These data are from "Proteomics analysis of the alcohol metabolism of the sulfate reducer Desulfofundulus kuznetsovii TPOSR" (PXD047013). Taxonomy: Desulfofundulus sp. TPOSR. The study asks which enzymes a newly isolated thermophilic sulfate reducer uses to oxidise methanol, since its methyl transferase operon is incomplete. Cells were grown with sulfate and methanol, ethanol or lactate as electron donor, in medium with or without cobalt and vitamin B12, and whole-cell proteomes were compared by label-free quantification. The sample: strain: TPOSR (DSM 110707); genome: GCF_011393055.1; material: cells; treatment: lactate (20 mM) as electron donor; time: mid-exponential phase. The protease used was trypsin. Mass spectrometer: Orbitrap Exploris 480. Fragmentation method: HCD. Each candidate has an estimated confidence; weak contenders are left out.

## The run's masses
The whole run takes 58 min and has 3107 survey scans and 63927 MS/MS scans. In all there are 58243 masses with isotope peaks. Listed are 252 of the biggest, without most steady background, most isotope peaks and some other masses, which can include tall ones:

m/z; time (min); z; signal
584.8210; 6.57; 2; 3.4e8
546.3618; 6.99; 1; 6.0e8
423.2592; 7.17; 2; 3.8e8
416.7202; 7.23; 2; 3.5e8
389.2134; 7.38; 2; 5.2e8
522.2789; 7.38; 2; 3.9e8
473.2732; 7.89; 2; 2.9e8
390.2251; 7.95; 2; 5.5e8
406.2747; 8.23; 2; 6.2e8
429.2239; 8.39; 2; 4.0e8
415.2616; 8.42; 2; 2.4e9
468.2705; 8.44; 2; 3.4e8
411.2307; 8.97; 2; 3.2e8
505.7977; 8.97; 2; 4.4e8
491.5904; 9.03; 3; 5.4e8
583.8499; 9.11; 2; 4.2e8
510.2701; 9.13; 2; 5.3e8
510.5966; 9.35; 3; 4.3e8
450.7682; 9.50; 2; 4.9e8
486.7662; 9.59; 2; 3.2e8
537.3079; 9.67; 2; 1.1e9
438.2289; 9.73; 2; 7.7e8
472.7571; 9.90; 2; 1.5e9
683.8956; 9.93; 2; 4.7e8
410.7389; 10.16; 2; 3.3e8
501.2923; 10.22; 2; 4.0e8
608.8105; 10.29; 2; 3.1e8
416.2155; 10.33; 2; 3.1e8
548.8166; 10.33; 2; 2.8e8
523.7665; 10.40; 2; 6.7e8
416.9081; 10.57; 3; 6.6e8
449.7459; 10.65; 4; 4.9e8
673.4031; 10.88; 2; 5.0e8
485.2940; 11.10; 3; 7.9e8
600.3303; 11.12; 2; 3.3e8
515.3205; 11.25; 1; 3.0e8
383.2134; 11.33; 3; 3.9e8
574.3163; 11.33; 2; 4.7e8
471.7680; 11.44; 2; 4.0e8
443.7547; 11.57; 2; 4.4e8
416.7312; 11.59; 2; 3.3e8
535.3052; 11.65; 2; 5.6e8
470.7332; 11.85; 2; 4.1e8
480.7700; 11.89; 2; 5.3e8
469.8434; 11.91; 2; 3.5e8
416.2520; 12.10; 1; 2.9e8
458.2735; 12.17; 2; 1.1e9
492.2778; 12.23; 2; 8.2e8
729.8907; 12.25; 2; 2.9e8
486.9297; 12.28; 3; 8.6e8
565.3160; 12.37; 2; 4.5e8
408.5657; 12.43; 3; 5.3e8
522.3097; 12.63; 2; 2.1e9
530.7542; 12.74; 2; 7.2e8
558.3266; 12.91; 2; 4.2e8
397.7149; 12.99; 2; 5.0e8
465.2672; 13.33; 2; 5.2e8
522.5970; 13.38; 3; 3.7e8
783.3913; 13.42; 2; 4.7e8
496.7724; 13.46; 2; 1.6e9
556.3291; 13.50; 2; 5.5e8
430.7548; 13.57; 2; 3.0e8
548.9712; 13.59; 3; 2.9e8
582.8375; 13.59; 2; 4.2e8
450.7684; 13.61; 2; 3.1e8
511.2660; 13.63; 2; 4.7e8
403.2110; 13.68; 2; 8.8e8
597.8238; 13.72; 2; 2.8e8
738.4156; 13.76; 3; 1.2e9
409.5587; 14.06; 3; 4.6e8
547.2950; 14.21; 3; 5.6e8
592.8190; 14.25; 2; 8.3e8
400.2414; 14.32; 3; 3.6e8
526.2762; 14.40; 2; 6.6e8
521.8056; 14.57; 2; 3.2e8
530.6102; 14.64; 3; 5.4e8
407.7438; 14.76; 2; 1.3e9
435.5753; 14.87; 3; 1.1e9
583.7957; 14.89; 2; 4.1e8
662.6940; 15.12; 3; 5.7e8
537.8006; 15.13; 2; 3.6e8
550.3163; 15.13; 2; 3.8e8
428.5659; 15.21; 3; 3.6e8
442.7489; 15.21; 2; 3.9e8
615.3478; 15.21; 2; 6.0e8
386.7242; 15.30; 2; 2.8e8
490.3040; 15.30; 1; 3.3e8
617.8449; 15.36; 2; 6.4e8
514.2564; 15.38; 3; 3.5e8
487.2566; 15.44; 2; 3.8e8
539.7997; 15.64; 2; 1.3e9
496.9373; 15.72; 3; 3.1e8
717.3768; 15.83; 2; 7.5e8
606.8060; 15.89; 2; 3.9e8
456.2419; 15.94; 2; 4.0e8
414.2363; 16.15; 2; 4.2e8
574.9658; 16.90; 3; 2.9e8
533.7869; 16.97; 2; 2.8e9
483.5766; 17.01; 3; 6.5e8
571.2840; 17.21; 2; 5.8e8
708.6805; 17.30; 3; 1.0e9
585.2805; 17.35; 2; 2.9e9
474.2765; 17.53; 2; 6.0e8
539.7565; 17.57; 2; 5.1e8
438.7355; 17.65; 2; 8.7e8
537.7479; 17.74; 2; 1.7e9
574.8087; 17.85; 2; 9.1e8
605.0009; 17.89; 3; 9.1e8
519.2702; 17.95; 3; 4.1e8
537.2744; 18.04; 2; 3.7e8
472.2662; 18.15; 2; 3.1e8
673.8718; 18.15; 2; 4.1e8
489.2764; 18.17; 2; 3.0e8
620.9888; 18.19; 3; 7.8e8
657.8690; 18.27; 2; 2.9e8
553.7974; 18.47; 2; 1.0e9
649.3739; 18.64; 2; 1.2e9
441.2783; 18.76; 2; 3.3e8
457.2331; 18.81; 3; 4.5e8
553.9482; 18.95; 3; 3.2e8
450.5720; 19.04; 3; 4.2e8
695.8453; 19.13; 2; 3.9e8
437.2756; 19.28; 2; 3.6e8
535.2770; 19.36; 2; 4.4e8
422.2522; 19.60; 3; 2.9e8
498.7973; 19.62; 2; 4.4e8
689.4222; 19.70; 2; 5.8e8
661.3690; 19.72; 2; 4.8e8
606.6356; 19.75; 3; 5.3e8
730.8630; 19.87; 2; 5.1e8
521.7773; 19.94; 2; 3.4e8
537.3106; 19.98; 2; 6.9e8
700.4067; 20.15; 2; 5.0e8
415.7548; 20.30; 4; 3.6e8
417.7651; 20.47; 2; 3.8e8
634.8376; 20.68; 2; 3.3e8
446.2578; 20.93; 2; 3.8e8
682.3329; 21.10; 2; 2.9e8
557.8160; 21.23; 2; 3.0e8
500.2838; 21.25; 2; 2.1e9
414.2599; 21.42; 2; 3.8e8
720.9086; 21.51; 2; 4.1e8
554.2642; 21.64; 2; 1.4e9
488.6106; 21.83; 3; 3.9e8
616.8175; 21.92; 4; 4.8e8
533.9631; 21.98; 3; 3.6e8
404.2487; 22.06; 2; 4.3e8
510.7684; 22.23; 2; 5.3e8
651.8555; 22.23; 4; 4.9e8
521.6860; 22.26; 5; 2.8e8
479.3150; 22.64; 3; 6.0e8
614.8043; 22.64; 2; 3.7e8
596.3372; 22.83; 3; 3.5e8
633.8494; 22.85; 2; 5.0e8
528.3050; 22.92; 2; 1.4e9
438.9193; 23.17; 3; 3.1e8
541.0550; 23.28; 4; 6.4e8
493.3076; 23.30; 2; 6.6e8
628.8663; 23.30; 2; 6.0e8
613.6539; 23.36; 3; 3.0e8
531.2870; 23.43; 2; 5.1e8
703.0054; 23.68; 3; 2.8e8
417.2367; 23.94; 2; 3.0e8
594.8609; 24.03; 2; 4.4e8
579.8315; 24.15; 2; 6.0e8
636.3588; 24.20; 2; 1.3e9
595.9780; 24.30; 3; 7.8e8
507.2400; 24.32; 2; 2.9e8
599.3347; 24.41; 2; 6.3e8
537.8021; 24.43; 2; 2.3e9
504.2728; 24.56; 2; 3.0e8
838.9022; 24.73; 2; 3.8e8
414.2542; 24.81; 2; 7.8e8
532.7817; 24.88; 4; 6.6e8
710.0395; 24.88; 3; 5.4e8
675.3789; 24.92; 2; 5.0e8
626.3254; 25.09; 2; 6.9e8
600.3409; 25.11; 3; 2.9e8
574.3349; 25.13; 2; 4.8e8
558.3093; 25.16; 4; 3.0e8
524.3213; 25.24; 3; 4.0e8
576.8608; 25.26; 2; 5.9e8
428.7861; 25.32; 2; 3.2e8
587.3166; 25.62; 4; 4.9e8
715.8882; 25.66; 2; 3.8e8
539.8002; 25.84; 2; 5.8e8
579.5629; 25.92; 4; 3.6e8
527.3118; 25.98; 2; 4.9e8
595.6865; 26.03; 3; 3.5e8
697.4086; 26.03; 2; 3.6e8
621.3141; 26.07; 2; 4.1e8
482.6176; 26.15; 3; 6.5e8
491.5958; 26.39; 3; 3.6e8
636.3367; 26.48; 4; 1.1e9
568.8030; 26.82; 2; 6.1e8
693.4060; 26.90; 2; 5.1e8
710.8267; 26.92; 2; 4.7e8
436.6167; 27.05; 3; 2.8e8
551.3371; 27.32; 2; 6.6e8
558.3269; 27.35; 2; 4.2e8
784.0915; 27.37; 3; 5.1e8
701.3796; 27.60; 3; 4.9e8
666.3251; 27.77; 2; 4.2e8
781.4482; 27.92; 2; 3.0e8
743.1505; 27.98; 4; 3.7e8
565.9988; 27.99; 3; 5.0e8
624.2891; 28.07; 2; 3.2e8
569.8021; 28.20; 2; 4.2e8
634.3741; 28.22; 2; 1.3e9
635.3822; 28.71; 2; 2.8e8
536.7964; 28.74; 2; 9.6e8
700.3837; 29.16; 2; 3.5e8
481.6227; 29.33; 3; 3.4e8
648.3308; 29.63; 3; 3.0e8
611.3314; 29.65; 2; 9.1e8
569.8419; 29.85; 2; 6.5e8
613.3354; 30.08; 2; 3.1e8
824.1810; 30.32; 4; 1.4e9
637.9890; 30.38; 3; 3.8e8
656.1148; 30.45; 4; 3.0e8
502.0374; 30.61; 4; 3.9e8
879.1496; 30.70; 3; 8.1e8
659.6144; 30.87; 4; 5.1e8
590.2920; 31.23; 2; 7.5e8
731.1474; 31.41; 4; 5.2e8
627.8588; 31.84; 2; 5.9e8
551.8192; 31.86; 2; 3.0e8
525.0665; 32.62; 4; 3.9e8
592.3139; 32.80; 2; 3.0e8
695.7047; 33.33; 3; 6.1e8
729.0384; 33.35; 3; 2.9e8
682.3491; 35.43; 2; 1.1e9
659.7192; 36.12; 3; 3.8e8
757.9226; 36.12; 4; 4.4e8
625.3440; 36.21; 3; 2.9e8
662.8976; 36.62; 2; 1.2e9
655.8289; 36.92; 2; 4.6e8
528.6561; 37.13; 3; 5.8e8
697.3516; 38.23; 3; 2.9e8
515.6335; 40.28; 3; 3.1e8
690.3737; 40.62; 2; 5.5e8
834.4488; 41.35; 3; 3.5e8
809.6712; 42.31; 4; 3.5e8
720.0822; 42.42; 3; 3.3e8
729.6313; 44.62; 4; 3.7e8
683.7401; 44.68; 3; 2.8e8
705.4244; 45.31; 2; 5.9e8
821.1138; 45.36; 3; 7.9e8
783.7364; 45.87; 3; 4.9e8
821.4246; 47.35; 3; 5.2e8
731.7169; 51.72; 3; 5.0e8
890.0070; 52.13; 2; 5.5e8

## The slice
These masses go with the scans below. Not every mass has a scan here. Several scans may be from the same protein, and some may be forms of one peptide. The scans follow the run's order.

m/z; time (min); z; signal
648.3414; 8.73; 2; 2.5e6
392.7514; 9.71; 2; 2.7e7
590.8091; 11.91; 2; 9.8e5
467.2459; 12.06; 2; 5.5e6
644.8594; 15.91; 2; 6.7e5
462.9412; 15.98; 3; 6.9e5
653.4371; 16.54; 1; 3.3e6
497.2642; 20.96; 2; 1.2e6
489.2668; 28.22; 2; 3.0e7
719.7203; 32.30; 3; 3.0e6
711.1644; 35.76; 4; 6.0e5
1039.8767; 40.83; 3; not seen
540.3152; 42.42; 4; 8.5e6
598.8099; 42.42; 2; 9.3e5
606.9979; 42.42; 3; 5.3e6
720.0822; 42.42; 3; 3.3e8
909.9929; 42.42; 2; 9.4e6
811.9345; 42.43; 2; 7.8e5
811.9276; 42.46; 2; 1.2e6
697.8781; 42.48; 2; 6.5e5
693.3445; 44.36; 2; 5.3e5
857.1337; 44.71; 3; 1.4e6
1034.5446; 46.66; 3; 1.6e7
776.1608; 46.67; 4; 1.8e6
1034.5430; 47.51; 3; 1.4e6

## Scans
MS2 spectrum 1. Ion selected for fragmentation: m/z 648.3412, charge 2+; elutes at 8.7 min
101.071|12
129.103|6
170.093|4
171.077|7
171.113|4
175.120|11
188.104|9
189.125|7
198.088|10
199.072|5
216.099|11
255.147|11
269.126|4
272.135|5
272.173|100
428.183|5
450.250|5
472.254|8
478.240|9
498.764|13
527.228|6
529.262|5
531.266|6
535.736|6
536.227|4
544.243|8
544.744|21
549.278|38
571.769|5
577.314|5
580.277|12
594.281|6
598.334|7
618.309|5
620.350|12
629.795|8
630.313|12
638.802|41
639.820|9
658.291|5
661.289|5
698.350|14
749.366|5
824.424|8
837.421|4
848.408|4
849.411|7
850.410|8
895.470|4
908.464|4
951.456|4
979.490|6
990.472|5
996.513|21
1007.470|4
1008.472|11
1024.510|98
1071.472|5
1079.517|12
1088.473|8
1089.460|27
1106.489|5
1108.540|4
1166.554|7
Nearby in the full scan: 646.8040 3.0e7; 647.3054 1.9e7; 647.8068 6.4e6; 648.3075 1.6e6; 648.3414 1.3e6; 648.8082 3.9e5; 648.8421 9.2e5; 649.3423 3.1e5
Sequences that fit:
* VAEAARPEAEPR [99%]
Protein: Phosphoglycerate kinase (pgk, A0A1M6C497, Desulfofundulus thermosubterraneus)
Marked peaks: b2 171.11; y1 175.12; y2-NH3 255.15; y2 272.17; y4 472.25; y9(2+) 498.76; b6 598.33; prec-NH3(2+) 639.82; y6 698.35; b8 824.42; y7-NH3 837.42; b9 895.47; y8-NH3 908.46; y9-NH3 979.49; y9 996.51; b10-NH3 1007.47; b10 1024.51; y10-NH3 1108.54

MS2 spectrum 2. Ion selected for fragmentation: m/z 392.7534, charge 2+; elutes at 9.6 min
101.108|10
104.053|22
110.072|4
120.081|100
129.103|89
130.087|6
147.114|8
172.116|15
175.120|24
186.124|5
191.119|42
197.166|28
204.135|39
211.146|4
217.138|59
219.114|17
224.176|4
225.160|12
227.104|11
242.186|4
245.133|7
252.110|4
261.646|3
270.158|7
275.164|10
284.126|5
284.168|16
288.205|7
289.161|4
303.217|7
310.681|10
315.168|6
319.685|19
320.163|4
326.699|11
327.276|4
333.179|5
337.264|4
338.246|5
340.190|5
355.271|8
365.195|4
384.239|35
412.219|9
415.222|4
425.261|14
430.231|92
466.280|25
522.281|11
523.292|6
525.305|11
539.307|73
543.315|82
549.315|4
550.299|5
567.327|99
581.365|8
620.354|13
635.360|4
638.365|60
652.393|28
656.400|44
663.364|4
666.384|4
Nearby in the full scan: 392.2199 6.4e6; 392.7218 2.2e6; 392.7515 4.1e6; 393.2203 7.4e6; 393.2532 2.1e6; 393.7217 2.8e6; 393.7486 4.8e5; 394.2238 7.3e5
Sequences that fit:
* KILPEGK [99%]
Protein: Putative septation protein SpoVG (spoVG, A0A1M6CUM7, Desulfofundulus thermosubterraneus)
Marked peaks: a1 101.11; y1-H2O 129.10; y1-NH3 130.09; y1 147.11; y2-H2O 186.12; y2 204.14; b2-H2O 224.18; b2-NH3 225.16; b2 242.19; int(PEG) 284.13; y3-H2O 315.17; a3 327.28; y3 333.18; b3-H2O 337.26; b3-NH3 338.25; int(LPE) 340.19; b3 355.27; prec-NH3(2+) 384.24; y4-H2O 412.22; y4 430.23; y5-H2O 525.31; y5 543.32; b5 581.37; y6 656.40

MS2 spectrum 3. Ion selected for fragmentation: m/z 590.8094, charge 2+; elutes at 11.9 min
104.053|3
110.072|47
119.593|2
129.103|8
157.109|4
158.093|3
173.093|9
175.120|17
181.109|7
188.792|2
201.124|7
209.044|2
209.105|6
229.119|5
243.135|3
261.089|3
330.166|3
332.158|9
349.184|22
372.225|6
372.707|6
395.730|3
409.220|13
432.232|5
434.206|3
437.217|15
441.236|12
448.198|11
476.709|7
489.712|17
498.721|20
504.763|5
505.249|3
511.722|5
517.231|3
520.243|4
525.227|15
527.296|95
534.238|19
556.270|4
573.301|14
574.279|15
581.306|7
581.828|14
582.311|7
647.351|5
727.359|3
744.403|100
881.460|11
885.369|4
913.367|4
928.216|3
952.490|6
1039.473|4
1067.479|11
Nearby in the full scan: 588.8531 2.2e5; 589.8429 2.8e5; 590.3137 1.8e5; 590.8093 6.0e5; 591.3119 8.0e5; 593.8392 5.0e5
Sequences that fit:
* DIAHPINSSAR [99%]
Protein: Putative septation protein SpoVG (spoVG, A0A1M6CUM7, Desulfofundulus thermosubterraneus)
Marked peaks: immonium H 110.07; y1-H2O 157.11; y1-NH3 158.09; y1 175.12; a2 201.12; b2 229.12; y7(2+) 372.71; a4 409.22; y8-H2O(2+) 432.23; b4 437.22; y8(2+) 441.24; y5-NH3 517.23; b6 647.35; y7 744.40; y8 881.46; y9 952.49

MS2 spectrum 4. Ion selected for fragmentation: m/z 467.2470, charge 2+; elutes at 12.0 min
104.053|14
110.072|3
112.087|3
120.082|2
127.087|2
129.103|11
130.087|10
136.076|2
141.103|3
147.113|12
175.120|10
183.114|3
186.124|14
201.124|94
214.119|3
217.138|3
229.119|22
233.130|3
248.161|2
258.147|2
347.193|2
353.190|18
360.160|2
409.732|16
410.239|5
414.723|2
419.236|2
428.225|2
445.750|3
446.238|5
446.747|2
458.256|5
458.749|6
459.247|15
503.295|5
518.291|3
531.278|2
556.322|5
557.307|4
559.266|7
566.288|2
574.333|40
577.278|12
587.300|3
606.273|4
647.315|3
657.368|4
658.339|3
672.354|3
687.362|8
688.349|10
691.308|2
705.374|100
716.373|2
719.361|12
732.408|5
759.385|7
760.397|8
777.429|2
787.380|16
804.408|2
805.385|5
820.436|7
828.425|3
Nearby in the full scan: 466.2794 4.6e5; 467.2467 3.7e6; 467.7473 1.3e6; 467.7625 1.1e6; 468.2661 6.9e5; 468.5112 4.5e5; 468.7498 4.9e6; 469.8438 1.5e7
Sequences that fit:
* DLMARAEK [99%]
Protein: Phosphoglycerate kinase (pgk, A0A1M6C497, Desulfofundulus thermosubterraneus)
Marked peaks: immonium M 104.05; immonium R-NH3 112.09; y1-H2O 129.10; y1-NH3 130.09; y1 147.11; a2 201.12; b2 229.12; y2-H2O 258.15; y3 347.19; y6(2+) 353.19; b3 360.16; y7(2+) 409.73; int(ARAE) 428.23; y4 503.30; y5-H2O 556.32; y5-NH3 557.31; y5 574.33; b5 587.30; b6 658.34; y6-H2O 687.36; y6-NH3 688.35; y6 705.37; a7 759.39; b7 787.38

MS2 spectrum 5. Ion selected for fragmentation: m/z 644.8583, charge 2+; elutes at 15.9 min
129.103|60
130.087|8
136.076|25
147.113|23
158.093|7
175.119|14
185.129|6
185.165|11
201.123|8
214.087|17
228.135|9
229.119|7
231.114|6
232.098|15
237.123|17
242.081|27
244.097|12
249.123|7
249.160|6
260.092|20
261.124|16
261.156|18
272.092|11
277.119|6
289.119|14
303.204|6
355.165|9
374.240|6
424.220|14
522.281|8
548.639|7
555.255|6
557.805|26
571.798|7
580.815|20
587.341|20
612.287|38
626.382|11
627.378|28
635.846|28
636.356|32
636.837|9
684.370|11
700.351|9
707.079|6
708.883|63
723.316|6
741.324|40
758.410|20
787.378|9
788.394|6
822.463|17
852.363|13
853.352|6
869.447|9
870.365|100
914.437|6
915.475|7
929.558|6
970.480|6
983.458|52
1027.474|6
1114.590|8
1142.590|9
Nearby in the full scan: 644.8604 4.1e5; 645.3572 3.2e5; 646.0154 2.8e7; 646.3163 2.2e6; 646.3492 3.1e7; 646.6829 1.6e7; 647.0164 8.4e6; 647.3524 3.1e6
Against scan 4, this peptide measures about 355.22 Da heavier. Shared peaks include that scan's b2, b7 and y1. Moved by the same mass, divided by the ion's charge: scan 4's y5 to 929.56 (y9 here), y7(2+) to 587.34 (y11(2+) here).
Sequences that fit:
* DLMARAEKAGVK [90%]
Protein: Phosphoglycerate kinase (pgk, A0A1M6C497, Desulfofundulus thermosubterraneus)
Marked peaks: y1-H2O 129.10; y1-NH3 130.09; y1 147.11; a2 201.12; b2 229.12; y3 303.20; y4 374.24; y10-NH3(2+) 522.28; b11(2+) 571.80; y11(2+) 587.34; prec-H2O(2+) 635.85; b7 787.38; b8 915.48; y9 929.56; b11 1142.59

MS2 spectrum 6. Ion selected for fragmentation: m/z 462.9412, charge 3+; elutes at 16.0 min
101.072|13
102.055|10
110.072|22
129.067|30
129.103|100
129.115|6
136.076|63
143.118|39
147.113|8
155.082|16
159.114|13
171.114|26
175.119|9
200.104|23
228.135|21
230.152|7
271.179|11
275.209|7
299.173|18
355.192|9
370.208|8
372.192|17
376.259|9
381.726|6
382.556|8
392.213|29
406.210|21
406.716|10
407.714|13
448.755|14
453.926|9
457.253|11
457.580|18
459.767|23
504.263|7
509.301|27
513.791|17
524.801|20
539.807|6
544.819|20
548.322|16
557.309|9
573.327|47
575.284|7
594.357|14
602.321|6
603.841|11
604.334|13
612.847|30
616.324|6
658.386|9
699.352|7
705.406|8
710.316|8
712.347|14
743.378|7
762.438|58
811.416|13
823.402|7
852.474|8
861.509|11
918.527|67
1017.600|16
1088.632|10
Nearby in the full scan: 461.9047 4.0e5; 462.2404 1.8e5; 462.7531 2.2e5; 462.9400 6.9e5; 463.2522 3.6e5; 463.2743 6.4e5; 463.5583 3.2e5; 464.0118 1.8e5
Sequences that fit:
* AGAVAVGVGSELTKK [90%]
Protein: Bifunctional 4-hydroxy-2-oxoglutarate aldolase/2-dehydro-3-deoxy-phosphogluconate aldolase (eda, A0A6N7IW83, Desulfofundulus thermobenzoicus)
Marked peaks: a2 101.07; immonium E 102.06; b2 129.07; y1-H2O 129.10; y1 147.11; b3 200.10; int(GAV) 228.14; a4 271.18; y2 275.21; b4 299.17; b5 370.21; y3 376.26; y7(2+) 381.73; y9(2+) 459.77; y10(2+) 509.30; y11(2+) 544.82; y12(2+) 594.36; y14(2+) 658.39; y6 705.41; y7 762.44; y8 861.51; y9 918.53; y10 1017.60; y11 1088.63

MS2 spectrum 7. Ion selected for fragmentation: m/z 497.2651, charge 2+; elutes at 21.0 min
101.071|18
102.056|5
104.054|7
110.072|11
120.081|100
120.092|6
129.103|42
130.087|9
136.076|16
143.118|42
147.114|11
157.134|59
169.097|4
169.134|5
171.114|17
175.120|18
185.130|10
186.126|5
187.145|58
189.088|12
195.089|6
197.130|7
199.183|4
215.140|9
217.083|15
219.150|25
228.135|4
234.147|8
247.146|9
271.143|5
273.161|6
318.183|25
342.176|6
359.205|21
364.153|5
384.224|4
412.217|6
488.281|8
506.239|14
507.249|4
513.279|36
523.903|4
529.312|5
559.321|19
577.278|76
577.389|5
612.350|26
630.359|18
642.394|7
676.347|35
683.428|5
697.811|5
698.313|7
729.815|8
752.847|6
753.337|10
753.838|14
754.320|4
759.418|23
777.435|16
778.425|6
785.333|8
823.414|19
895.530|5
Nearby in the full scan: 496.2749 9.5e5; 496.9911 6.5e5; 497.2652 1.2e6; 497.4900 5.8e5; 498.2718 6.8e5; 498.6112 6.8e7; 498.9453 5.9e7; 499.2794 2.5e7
Sequences that fit:
* GLFVAM(+15.99)PSR [99%]
Protein: Putative septation protein SpoVG (spoVG, A0A1M6CUM7, Desulfofundulus thermosubterraneus)
Marked peaks: immonium M 104.05; immonium F 120.08; a2 143.12; b2 171.11; y1 175.12; b3 318.18; y3-NH3 342.18; y3 359.21; y7(2+) 412.22; b5 488.28; y4 506.24; y5-CH4SO 513.28; y5 577.28; y6-CH4SO 612.35; y6 676.35; y7-CH4SO 759.42; y7 823.41

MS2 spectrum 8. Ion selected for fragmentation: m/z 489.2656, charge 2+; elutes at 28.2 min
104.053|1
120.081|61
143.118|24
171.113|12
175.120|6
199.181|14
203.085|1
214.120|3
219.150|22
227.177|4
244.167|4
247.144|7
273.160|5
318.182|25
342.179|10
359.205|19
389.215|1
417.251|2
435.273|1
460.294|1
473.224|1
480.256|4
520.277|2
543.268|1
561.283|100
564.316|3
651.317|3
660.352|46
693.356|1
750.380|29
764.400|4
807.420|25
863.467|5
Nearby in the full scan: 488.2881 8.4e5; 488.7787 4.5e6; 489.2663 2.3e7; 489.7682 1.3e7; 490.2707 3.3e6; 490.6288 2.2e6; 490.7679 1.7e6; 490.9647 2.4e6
Compared with scan 7, this peptide measures about 16.00 Da lighter. Recurring here: that scan's b2, b3, y1 and y3. Shifted by that mass: that scan's y5 to 561.28, y6 to 660.35, y7 to 807.42.
Sequences that fit:
* GLFVAMPSR [98%]
Protein: Putative septation protein SpoVG (spoVG, A0A1M6CUM7, Desulfofundulus thermosubterraneus)
Marked peaks: immonium M 104.05; immonium F 120.08; a2 143.12; b2 171.11; y1 175.12; int(AM) 203.09; int(FV-CO) 219.15; int(FV) 247.14; b3 318.18; y3-NH3 342.18; y3 359.21; b4 417.25; y4-NH3 473.22; y5-H2O 543.27; y5 561.28; y6 660.35; y7 807.42

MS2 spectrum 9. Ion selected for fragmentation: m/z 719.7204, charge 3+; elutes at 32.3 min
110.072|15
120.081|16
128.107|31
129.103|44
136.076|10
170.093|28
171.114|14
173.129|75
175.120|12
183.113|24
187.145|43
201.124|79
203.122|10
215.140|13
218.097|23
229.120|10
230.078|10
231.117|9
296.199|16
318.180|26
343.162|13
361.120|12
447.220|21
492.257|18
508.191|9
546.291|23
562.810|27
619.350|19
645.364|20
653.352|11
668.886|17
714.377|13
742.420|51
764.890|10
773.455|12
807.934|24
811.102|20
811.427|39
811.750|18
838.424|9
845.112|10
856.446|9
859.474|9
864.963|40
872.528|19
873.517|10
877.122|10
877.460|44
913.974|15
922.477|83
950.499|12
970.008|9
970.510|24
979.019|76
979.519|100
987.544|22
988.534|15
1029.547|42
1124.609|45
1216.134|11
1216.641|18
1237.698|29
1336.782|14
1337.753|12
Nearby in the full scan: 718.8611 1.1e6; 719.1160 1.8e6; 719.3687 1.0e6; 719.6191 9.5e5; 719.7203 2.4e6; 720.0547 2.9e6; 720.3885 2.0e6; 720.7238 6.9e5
Sequences that fit:
* VTLDNMFVIHDVKVVEGNK [99%]
Protein: Putative septation protein SpoVG (spoVG, A0A1M6CUM7, Desulfofundulus thermosubterraneus)
Marked peaks: immonium H 110.07; immonium F 120.08; y1-H2O 129.10; a2 173.13; b2-H2O 183.11; int(TL-CO) 187.15; b2 201.12; int(TL) 215.14; int(LD) 229.12; int(DN) 230.08; b3-H2O 296.20; y3 318.18; int(LDN) 343.16; int(DNM) 361.12; y4 447.22; int(DNMF) 508.19; y5 546.29; y10(2+) 562.81; y11(2+) 619.35; y6 645.36; y12(2+) 668.89; y13(2+) 742.42; y7 773.46; y14(2+) 807.93; y15-NH3(2+) 856.45; y15(2+) 864.96; y8 872.53; y16-NH3(2+) 913.97; y16(2+) 922.48; y17-H2O(2+) 970.01; y17(2+) 979.02; y17(2+) M+1 979.52; y9 987.54; y18(2+) 1029.55; y10 1124.61; y11 1237.70

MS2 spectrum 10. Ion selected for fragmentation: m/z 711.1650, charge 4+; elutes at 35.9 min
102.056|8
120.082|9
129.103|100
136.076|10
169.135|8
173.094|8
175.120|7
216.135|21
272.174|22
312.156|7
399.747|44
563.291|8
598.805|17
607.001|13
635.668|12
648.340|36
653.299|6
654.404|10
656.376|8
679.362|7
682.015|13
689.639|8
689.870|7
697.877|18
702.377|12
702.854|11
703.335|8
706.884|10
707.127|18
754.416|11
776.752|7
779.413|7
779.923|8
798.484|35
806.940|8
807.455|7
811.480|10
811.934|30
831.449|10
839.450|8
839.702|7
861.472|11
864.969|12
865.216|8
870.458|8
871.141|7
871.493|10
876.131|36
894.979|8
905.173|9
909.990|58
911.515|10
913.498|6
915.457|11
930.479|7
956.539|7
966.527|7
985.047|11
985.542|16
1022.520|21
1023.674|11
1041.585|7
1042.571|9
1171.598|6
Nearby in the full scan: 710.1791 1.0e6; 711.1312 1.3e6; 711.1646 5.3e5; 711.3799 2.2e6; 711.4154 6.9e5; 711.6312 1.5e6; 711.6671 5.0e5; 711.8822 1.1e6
Sequences that fit:
* AEKAGVKLLLPVDLVVAEAARPEAEPR [90%]
Protein: Phosphoglycerate kinase (pgk, A0A1M6C497, Desulfofundulus thermosubterraneus)
Marked peaks: immonium E 102.06; a2 173.09; y1 175.12; y2 272.17; b3-NH3 312.16; y10(2+) 563.29; y11(2+) 598.81; y17(3+) 607.00; y12(2+) 648.34; y13(2+) 697.88; y14(2+) 754.42; y15(2+) 811.93; y16(2+) 861.47; y17(2+) 909.99; y18(2+) 966.53; b10 1023.67

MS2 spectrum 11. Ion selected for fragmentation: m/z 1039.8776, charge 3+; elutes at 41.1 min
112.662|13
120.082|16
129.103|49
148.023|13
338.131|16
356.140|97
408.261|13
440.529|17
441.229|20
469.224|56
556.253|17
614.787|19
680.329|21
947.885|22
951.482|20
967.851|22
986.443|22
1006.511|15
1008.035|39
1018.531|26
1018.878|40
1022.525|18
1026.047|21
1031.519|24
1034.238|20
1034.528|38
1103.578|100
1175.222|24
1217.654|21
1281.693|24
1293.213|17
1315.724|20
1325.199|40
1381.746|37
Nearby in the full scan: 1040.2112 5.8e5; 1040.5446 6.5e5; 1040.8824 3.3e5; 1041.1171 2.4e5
Sequences that fit:
* MSHISTGGGASLEFLEGKVLPGVAVLM(+15.99)DTGK [90%]
Protein: Phosphoglycerate kinase (pgk, A0A1M6C497, Desulfofundulus thermosubterraneus)
Marked peaks: immonium F 120.08; y1-H2O 129.10; b3-H2O 338.13; b3 356.14; a4 441.23; b4 469.22; b5 556.25; b13(2+) 614.79; y6 680.33; b19(2+) 951.48; b11 986.44; y10 1006.51; b20(2+) 1008.04; y11 1103.58; y26(2+) 1281.69; y13 1315.72; y27(2+) 1325.20; y28(2+) 1381.75

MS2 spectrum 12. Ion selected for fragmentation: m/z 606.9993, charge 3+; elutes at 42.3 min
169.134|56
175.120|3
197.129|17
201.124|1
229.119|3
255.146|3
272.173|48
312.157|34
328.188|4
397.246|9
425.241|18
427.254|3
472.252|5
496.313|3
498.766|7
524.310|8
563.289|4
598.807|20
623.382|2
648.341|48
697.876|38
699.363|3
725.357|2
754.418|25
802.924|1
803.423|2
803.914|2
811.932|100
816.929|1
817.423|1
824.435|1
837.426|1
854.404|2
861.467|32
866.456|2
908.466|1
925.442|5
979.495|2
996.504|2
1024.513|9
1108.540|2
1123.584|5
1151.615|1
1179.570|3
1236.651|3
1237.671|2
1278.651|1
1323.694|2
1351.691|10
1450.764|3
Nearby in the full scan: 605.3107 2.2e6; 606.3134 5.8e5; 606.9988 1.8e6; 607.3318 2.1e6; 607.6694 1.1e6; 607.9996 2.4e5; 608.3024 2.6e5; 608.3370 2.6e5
Compared with scan 1, the neutral mass is about 523.31 Da heavier. Recurring here: that scan's y1, y2, y4 and y9(2+).
Sequences that fit:
* PVDLVVAEAARPEAEPR [99%]
Protein: Phosphoglycerate kinase (pgk, A0A1M6C497, Desulfofundulus thermosubterraneus)
Marked peaks: a2 169.13; y1 175.12; b2 197.13; int(DL-CO) 201.12; int(DL) 229.12; y2-NH3 255.15; y2 272.17; b3 312.16; int(VDL) 328.19; a4 397.25; b4 425.24; int(VDLV) 427.25; y4 472.25; a5 496.31; y9(2+) 498.77; b5 524.31; y10(2+) 563.29; y11(2+) 598.81; b6 623.38; y12(2+) 648.34; y13(2+) 697.88; y14(2+) 754.42; y15-H2O(2+) 802.92; y15-NH3(2+) 803.42; y15(2+) 811.93; y7-NH3 837.43; y16(2+) 861.47; y8-NH3 908.47; y9-NH3 979.50; y10-NH3 1108.54; y11-NH3 1179.57; y12-NH3 1278.65

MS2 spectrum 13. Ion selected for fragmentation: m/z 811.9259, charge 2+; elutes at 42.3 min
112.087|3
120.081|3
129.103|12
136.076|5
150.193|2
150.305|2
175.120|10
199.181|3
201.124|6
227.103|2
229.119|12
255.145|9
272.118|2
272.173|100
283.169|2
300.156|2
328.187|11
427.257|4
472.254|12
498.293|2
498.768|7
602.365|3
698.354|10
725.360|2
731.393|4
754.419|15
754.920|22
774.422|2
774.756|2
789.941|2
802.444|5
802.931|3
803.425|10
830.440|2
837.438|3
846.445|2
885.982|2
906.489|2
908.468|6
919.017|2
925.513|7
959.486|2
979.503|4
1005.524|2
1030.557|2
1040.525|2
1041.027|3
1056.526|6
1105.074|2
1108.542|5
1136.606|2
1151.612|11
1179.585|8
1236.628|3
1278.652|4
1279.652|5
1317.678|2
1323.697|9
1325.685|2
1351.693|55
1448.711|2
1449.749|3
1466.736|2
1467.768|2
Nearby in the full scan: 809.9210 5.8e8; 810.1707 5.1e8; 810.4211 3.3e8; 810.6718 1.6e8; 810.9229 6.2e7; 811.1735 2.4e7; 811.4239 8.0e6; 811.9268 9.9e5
Compared with scan 12, this peptide measures about 196.14 Da lighter. The peaks in common include scan 12's y1, y2, y4, y9(2+) and y14(2+).
Sequences that fit:
* DLVVAEAARPEAEPR [90%]
Protein: Phosphoglycerate kinase (pgk, A0A1M6C497, Desulfofundulus thermosubterraneus)
Marked peaks: immonium R-NH3 112.09; y1 175.12; a2 201.12; int(PE) 227.10; b2 229.12; y2-NH3 255.15; y2 272.17; int(VAE) 300.16; b3 328.19; b4 427.26; y4 472.25; b5 498.29; y9(2+) 498.77; y6 698.35; y14(2+) 754.42; y14(2+) M+1 754.92; prec-H2O(2+) 802.93; prec-NH3(2+) 803.43; b9 925.51; y9-NH3 979.50; y10-NH3 1108.54; b11 1151.61; y11-NH3 1179.59; y12-NH3 1278.65; y12-NH3 M+1 1279.65; a13 1323.70; b13 1351.69

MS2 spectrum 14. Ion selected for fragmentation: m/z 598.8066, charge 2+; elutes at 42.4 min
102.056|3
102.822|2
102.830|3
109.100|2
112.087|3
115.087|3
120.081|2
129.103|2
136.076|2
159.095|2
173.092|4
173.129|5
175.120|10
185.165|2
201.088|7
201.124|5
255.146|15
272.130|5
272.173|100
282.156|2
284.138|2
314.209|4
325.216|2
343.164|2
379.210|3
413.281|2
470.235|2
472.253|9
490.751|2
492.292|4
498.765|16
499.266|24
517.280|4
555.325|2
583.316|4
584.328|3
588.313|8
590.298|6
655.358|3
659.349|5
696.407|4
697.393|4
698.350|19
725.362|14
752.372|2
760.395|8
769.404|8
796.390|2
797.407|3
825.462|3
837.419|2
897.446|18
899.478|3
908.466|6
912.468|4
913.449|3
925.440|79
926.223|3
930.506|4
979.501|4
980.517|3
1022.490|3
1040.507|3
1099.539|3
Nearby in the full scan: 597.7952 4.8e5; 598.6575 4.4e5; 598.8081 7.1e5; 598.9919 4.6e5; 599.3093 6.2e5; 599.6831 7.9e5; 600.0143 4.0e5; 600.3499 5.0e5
Compared with scan 1, the neutral mass is about 99.07 Da lighter. Recurring here: scan 1's y1, y2, y4, y6 and y9(2+). Shifted by that mass: scan 1's b6 to 499.27 (b5 here), b8 to 725.36 (b7 here), b9 to 796.39 (b8 here), b10 to 925.44 (b9 here).
Sequences that fit:
* AEAARPEAEPR [99%]
Protein: Phosphoglycerate kinase (pgk, A0A1M6C497, Desulfofundulus thermosubterraneus)
Marked peaks: immonium E 102.06; immonium R-NH3 112.09; a2 173.09; y1 175.12; b2 201.09; y2-NH3 255.15; y2 272.17; b4 343.16; y4 472.25; y9(2+) 498.77; b5 499.27; prec-NH3(2+) 590.30; y6 698.35; b7 725.36; b8 796.39; y7-NH3 837.42; a9 897.45; y8-NH3 908.47; b9 925.44; y9-NH3 979.50; b10 1022.49

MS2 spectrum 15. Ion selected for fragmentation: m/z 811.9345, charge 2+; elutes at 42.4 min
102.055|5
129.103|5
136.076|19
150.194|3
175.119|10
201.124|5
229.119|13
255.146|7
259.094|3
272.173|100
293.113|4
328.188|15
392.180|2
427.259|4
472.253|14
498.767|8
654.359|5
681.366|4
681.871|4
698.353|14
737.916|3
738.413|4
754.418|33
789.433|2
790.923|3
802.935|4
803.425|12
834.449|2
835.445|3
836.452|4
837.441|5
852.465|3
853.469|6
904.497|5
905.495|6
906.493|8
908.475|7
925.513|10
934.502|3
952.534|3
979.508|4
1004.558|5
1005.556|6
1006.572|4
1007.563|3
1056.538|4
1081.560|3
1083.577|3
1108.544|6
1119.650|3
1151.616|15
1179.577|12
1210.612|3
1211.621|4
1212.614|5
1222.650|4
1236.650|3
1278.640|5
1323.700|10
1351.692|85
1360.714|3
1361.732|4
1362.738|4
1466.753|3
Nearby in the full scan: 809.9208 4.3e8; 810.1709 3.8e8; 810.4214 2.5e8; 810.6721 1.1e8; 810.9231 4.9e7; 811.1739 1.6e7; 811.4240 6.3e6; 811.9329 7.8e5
Same precursor as scan 13 and at about the same time. Recurring here: scan 13's b11, b13, y1, y2, y4, y6, y9(2+) and y14(2+).
Sequences that fit:
* DLVVAEAARPEAEPR [99%]
Protein: Phosphoglycerate kinase (pgk, A0A1M6C497, Desulfofundulus thermosubterraneus)
Marked peaks: immonium E 102.06; y1 175.12; a2 201.12; b2 229.12; y2-NH3 255.15; y2 272.17; b3 328.19; b4 427.26; y4 472.25; y9(2+) 498.77; y6 698.35; y14(2+) 754.42; prec-H2O(2+) 802.94; prec-NH3(2+) 803.43; b9 925.51; y9-NH3 979.51; b10-H2O 1004.56; b10-H2O M+1 1005.56; y10-NH3 1108.54; b11 1151.62; y11-NH3 1179.58; b12 1222.65; y12-NH3 1278.64; a13 1323.70; b13 1351.69

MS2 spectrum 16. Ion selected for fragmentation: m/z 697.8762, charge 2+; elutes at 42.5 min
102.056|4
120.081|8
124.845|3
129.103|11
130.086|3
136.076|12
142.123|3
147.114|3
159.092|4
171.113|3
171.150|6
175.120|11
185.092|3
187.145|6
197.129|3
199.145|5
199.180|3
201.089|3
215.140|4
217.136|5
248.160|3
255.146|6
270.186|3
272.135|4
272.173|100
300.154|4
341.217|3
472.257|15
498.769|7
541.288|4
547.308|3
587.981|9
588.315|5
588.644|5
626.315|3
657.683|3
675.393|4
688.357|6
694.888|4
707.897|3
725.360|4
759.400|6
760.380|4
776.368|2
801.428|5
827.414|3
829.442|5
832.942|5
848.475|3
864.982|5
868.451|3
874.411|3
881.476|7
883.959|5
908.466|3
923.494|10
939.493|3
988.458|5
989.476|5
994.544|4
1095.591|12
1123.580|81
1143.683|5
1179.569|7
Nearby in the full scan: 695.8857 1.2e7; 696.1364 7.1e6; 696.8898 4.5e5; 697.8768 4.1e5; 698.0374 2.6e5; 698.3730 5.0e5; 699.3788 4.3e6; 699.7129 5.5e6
Against scan 1, the neutral mass is about 99.07 Da heavier. Recurring here: that scan's y1, y2, y4 and y9(2+). Shifted by that mass: scan 1's b2 to 270.19 (b3 here), b8 to 923.49 (b9 here), b9 to 994.54 (b10 here), b10 to 1123.58 (b11 here).
Sequences that fit:
* VVAEAARPEAEPR [99%]
Protein: Phosphoglycerate kinase (pgk, A0A1M6C497, Desulfofundulus thermosubterraneus)
Marked peaks: immonium E 102.06; int(VA) 171.11; a2 171.15; y1 175.12; b2 199.15; int(AE) 201.09; y2-NH3 255.15; b3 270.19; y2 272.17; int(VAE) 300.15; y4 472.26; y9(2+) 498.77; b6 541.29; y8-NH3 908.47; b9 923.49; b10 994.54; a11 1095.59; b11 1123.58; y11-NH3 1179.57

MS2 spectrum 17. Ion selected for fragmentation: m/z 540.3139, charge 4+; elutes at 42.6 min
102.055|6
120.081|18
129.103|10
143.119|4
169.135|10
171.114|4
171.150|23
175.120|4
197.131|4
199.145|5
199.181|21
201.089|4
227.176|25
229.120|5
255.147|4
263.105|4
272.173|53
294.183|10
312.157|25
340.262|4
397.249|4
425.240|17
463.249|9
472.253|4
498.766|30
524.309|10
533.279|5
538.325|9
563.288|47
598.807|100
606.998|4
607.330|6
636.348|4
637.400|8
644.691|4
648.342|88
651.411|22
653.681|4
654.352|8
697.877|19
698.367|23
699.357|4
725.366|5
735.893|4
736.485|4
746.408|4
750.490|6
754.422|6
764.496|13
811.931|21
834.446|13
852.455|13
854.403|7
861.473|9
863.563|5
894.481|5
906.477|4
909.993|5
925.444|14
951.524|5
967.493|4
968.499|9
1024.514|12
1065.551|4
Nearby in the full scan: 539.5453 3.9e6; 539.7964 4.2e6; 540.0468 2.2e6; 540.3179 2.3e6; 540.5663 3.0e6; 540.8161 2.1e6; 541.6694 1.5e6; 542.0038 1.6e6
Compared with scan 12, this peptide measures about 339.25 Da heavier. The two peak together, so the shorter may have broken off the longer in the ion source. The peaks in common include that scan's y9(2+), y10(2+), y11(2+), y12(2+), y13(2+), y14(2+), y15(2+) and y16(2+). Shifted by that mass: that scan's b3 to 651.41 (b6 here), b4 to 764.50 (b7 here), b5 to 863.56 (b8 here).
Sequences that fit:
* LLLPVDLVVAEAARPEAEPR [99%]
Protein: Phosphoglycerate kinase (pgk, A0A1M6C497, Desulfofundulus thermosubterraneus)
Marked peaks: immonium E 102.06; int(VA-CO) 143.12; int(PV-CO) 169.14; int(VA) 171.11; int(VV-CO) 171.15; y1 175.12; int(PV) 197.13; int(VV) 199.15; a2 199.18; int(AE) 201.09; b2 227.18; int(DL) 229.12; y2-NH3 255.15; y2 272.17; int(PVD) 312.16; b3 340.26; int(LPVD) 425.24; y8(2+) 463.25; y4 472.25; y9(2+) 498.77; int(PVDLV) 524.31; y10(2+) 563.29; y11(2+) 598.81; y17(3+) 607.00; y17(3+) M+1 607.33; y18(3+) 644.69; y12(2+) 648.34; b6 651.41; y13(2+) 697.88; y14(2+) 754.42; b7 764.50; y15(2+) 811.93; y16-H2O(2+) 852.46; y16(2+) 861.47; b8 863.56; y17(2+) 909.99

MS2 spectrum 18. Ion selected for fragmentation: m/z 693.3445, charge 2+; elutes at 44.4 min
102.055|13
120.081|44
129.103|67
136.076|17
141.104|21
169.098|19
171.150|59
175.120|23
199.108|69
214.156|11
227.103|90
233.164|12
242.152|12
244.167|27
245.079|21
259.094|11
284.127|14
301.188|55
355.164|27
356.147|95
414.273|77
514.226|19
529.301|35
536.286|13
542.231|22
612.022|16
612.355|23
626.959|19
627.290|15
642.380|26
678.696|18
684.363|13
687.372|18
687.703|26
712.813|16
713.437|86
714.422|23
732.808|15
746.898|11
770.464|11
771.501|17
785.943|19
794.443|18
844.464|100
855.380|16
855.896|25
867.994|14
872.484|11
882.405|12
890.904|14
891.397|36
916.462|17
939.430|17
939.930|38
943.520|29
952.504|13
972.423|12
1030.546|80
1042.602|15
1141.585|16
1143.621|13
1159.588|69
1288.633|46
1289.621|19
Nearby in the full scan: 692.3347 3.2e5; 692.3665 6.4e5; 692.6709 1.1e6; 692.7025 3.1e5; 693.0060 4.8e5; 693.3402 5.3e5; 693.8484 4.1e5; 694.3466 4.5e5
Sequences that fit:
* PEEWMALDIGPK [99%]
Protein: Phosphoglycerate kinase (pgk, A0A1M6C497, Desulfofundulus thermosubterraneus)
Marked peaks: immonium E 102.06; y1-H2O 129.10; a2 199.11; b2 227.10; y2 244.17; int(EE) 259.09; y3 301.19; b3 356.15; y4 414.27; y5 529.30; b4 542.23; y6 642.38; y8 844.46; b8 972.42; y9 1030.55; y10-H2O 1141.59; y10 1159.59; y11 1288.63

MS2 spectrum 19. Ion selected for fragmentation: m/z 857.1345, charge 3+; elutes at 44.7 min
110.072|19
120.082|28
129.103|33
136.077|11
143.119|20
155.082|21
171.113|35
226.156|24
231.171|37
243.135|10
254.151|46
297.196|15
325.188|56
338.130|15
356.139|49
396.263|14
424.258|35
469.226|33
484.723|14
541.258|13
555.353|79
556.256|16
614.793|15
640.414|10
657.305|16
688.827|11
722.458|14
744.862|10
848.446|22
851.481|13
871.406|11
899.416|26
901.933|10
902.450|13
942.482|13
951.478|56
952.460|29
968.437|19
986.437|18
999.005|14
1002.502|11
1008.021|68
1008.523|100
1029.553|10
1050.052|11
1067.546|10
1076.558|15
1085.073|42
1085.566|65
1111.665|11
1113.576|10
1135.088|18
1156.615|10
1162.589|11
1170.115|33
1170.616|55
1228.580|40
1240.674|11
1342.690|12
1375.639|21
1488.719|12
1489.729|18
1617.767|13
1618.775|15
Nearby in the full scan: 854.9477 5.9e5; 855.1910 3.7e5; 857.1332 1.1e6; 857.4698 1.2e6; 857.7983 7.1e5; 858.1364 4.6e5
Against scan 11, this peptide measures about 548.23 Da lighter. The peaks in common include that scan's b3, b4, b5, b11, b13(2+), b19(2+) and b20(2+). Moved by the same mass: scan 11's y11 to 555.35 (y6 here).
Sequences that fit:
* MSHISTGGGASLEFLEGKVLPGVAVL [99%]
Protein: Phosphoglycerate kinase (pgk, A0A1M6C497, Desulfofundulus thermosubterraneus)
Marked peaks: immonium H 110.07; immonium F 120.08; int(VA-CO) 143.12; int(PG) 155.08; int(VA) 171.11; y2 231.17; int(LE) 243.14; int(PGV) 254.15; int(PGVA) 325.19; b3-H2O 338.13; b3 356.14; int(PGVAV) 424.26; b4 469.23; b11-H2O(2+) 484.72; b12-H2O(2+) 541.26; y6 555.35; b5 556.26; b13(2+) 614.79; b6 657.31; b15(2+) 744.86; b10 899.42; b18(2+) 901.93; b19-H2O(2+) 942.48; b19(2+) 951.48; b11-H2O 968.44; b11 986.44; b20-H2O(2+) 999.01; b20(2+) 1008.02; b20(2+) M+1 1008.52; b22-NH3(2+) 1076.56; b22(2+) 1085.07; b22(2+) M+1 1085.57; b24(2+) 1170.12; b24(2+) M+1 1170.62; b13 1228.58; b14 1375.64; b15 1488.72; b15 M+1 1489.73; b16 1617.77; b16 M+1 1618.78

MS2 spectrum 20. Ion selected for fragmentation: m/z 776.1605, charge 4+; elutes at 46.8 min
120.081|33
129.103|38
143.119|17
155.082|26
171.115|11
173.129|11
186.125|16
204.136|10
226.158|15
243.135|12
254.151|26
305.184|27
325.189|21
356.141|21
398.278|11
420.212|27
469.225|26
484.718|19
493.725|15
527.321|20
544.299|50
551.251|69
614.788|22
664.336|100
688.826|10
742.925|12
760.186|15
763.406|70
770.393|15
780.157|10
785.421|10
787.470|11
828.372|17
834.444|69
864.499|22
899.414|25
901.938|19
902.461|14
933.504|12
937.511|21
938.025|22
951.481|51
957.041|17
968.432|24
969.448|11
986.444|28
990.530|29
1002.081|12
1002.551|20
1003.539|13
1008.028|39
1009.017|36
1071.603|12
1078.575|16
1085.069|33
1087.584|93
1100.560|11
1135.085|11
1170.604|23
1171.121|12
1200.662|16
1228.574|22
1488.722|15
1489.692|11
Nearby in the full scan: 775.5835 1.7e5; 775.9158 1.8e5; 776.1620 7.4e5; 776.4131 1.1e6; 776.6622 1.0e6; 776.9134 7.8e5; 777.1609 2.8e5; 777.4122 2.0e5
Compared with scan 11, this peptide measures about 16.00 Da lighter. Recurring here: that scan's b3, b4, b11, b13(2+), b19(2+) and b20(2+). Shifted by that mass: that scan's y6 to 664.34, y10 to 990.53, y11 to 1087.58.
Sequences that fit:
* MSHISTGGGASLEFLEGKVLPGVAVLMDTGK [99%]
Protein: Phosphoglycerate kinase (pgk, A0A1M6C497, Desulfofundulus thermosubterraneus)
Marked peaks: immonium F 120.08; y1-H2O 129.10; int(VA-CO) 143.12; int(PG) 155.08; int(VA) 171.12; y2-H2O 186.13; y2 204.14; int(LE) 243.14; int(PGV) 254.15; y3 305.18; int(PGVA) 325.19; b3 356.14; int(GKVL) 398.28; y4 420.21; b4 469.23; b11-H2O(2+) 484.72; b11(2+) 493.73; y11(2+) 544.30; y5 551.25; b13(2+) 614.79; y6 664.34; y15(2+) 742.93; y7 763.41; b9 828.37; y8 834.44; b10 899.41; b18(2+) 901.94; y9 933.50; b19(2+) 951.48; b11-H2O 968.43; b11 986.44; y10 990.53; b20(2+) 1008.03; b22(2+) 1085.07; y11 1087.58; y12 1200.66; b13 1228.57; b15 1488.72

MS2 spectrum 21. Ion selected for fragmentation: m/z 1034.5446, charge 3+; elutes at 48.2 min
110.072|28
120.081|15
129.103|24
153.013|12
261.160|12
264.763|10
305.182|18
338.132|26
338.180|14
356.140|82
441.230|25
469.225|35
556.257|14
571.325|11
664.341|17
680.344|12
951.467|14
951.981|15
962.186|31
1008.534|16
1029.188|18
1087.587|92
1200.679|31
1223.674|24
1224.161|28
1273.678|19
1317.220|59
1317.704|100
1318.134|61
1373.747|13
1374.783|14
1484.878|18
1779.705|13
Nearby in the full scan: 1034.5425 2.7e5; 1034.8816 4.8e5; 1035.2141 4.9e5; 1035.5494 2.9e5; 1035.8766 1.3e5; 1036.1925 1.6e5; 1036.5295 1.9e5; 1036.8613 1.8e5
Same neutral mass as scan 20, in a different charge state. Recurring here: scan 20's b3, b4, b19(2+), y3, y6, y11 and y12.
Sequences that fit:
* MSHISTGGGASLEFLEGKVLPGVAVLMDTGK [90%]
Protein: Phosphoglycerate kinase (pgk, A0A1M6C497, Desulfofundulus thermosubterraneus)
Marked peaks: immonium H 110.07; immonium F 120.08; y1-H2O 129.10; int(FL) 261.16; y3 305.18; b3-H2O 338.13; b3 356.14; a4 441.23; b4 469.23; b5 556.26; y6 664.34; b19(2+) 951.47; y11 1087.59; y12 1200.68; y26(2+) 1273.68; y27(2+) 1317.22; y28(2+) 1373.75; y15 1484.88

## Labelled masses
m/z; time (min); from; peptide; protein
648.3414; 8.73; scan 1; VAEAARPEAEPR; pgk
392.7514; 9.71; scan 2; KILPEGK; spoVG
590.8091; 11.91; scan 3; DIAHPINSSAR; spoVG
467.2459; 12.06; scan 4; DLMARAEK; pgk
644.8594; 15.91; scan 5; DLMARAEKAGVK; pgk
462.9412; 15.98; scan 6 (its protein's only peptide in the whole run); AGAVAVGVGSELTKK; eda (rests on one peptide)
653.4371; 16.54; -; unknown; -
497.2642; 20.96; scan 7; GLFVAM(+15.99)PSR; spoVG
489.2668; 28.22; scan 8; GLFVAMPSR; spoVG
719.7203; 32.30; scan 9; VTLDNMFVIHDVKVVEGNK; spoVG
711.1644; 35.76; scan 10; AEKAGVKLLLPVDLVVAEAARPEAEPR; pgk
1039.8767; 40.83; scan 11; MSHISTGGGASLEFLEGKVLPGVAVLM(+15.99)DTGK; pgk
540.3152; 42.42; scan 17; LLLPVDLVVAEAARPEAEPR; pgk
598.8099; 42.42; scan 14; AEAARPEAEPR; pgk
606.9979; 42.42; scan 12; PVDLVVAEAARPEAEPR; pgk
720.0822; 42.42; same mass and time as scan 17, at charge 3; LLLPVDLVVAEAARPEAEPR; pgk
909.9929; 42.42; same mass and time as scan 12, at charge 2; PVDLVVAEAARPEAEPR; pgk
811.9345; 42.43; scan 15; DLVVAEAARPEAEPR; pgk
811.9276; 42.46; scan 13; DLVVAEAARPEAEPR; pgk
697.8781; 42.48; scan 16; VVAEAARPEAEPR; pgk
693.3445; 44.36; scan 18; PEEWMALDIGPK; pgk
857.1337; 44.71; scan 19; MSHISTGGGASLEFLEGKVLPGVAVL; pgk
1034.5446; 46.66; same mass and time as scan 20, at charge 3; MSHISTGGGASLEFLEGKVLPGVAVLMDTGK; pgk
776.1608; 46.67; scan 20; MSHISTGGGASLEFLEGKVLPGVAVLMDTGK; pgk
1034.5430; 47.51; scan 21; MSHISTGGGASLEFLEGKVLPGVAVLMDTGK; pgk

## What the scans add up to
- Scans 1, 4, 5, 10, 11, 12, 13, 14, 15, 16, 17, 18, 19, 20 and 21: 12 peptides of Phosphoglycerate kinase (pgk, A0A1M6C497, Desulfofundulus thermosubterraneus). These scans cover residues 248-279, 287-298 and 365-395 of its 395 residues.
- Scans 2, 3, 7, 8 and 9: 4 peptides of Putative septation protein SpoVG (spoVG, A0A1M6CUM7, Desulfofundulus thermosubterraneus). These scans cover residues 10-16, 23-50 and 59-69 of its 84 residues.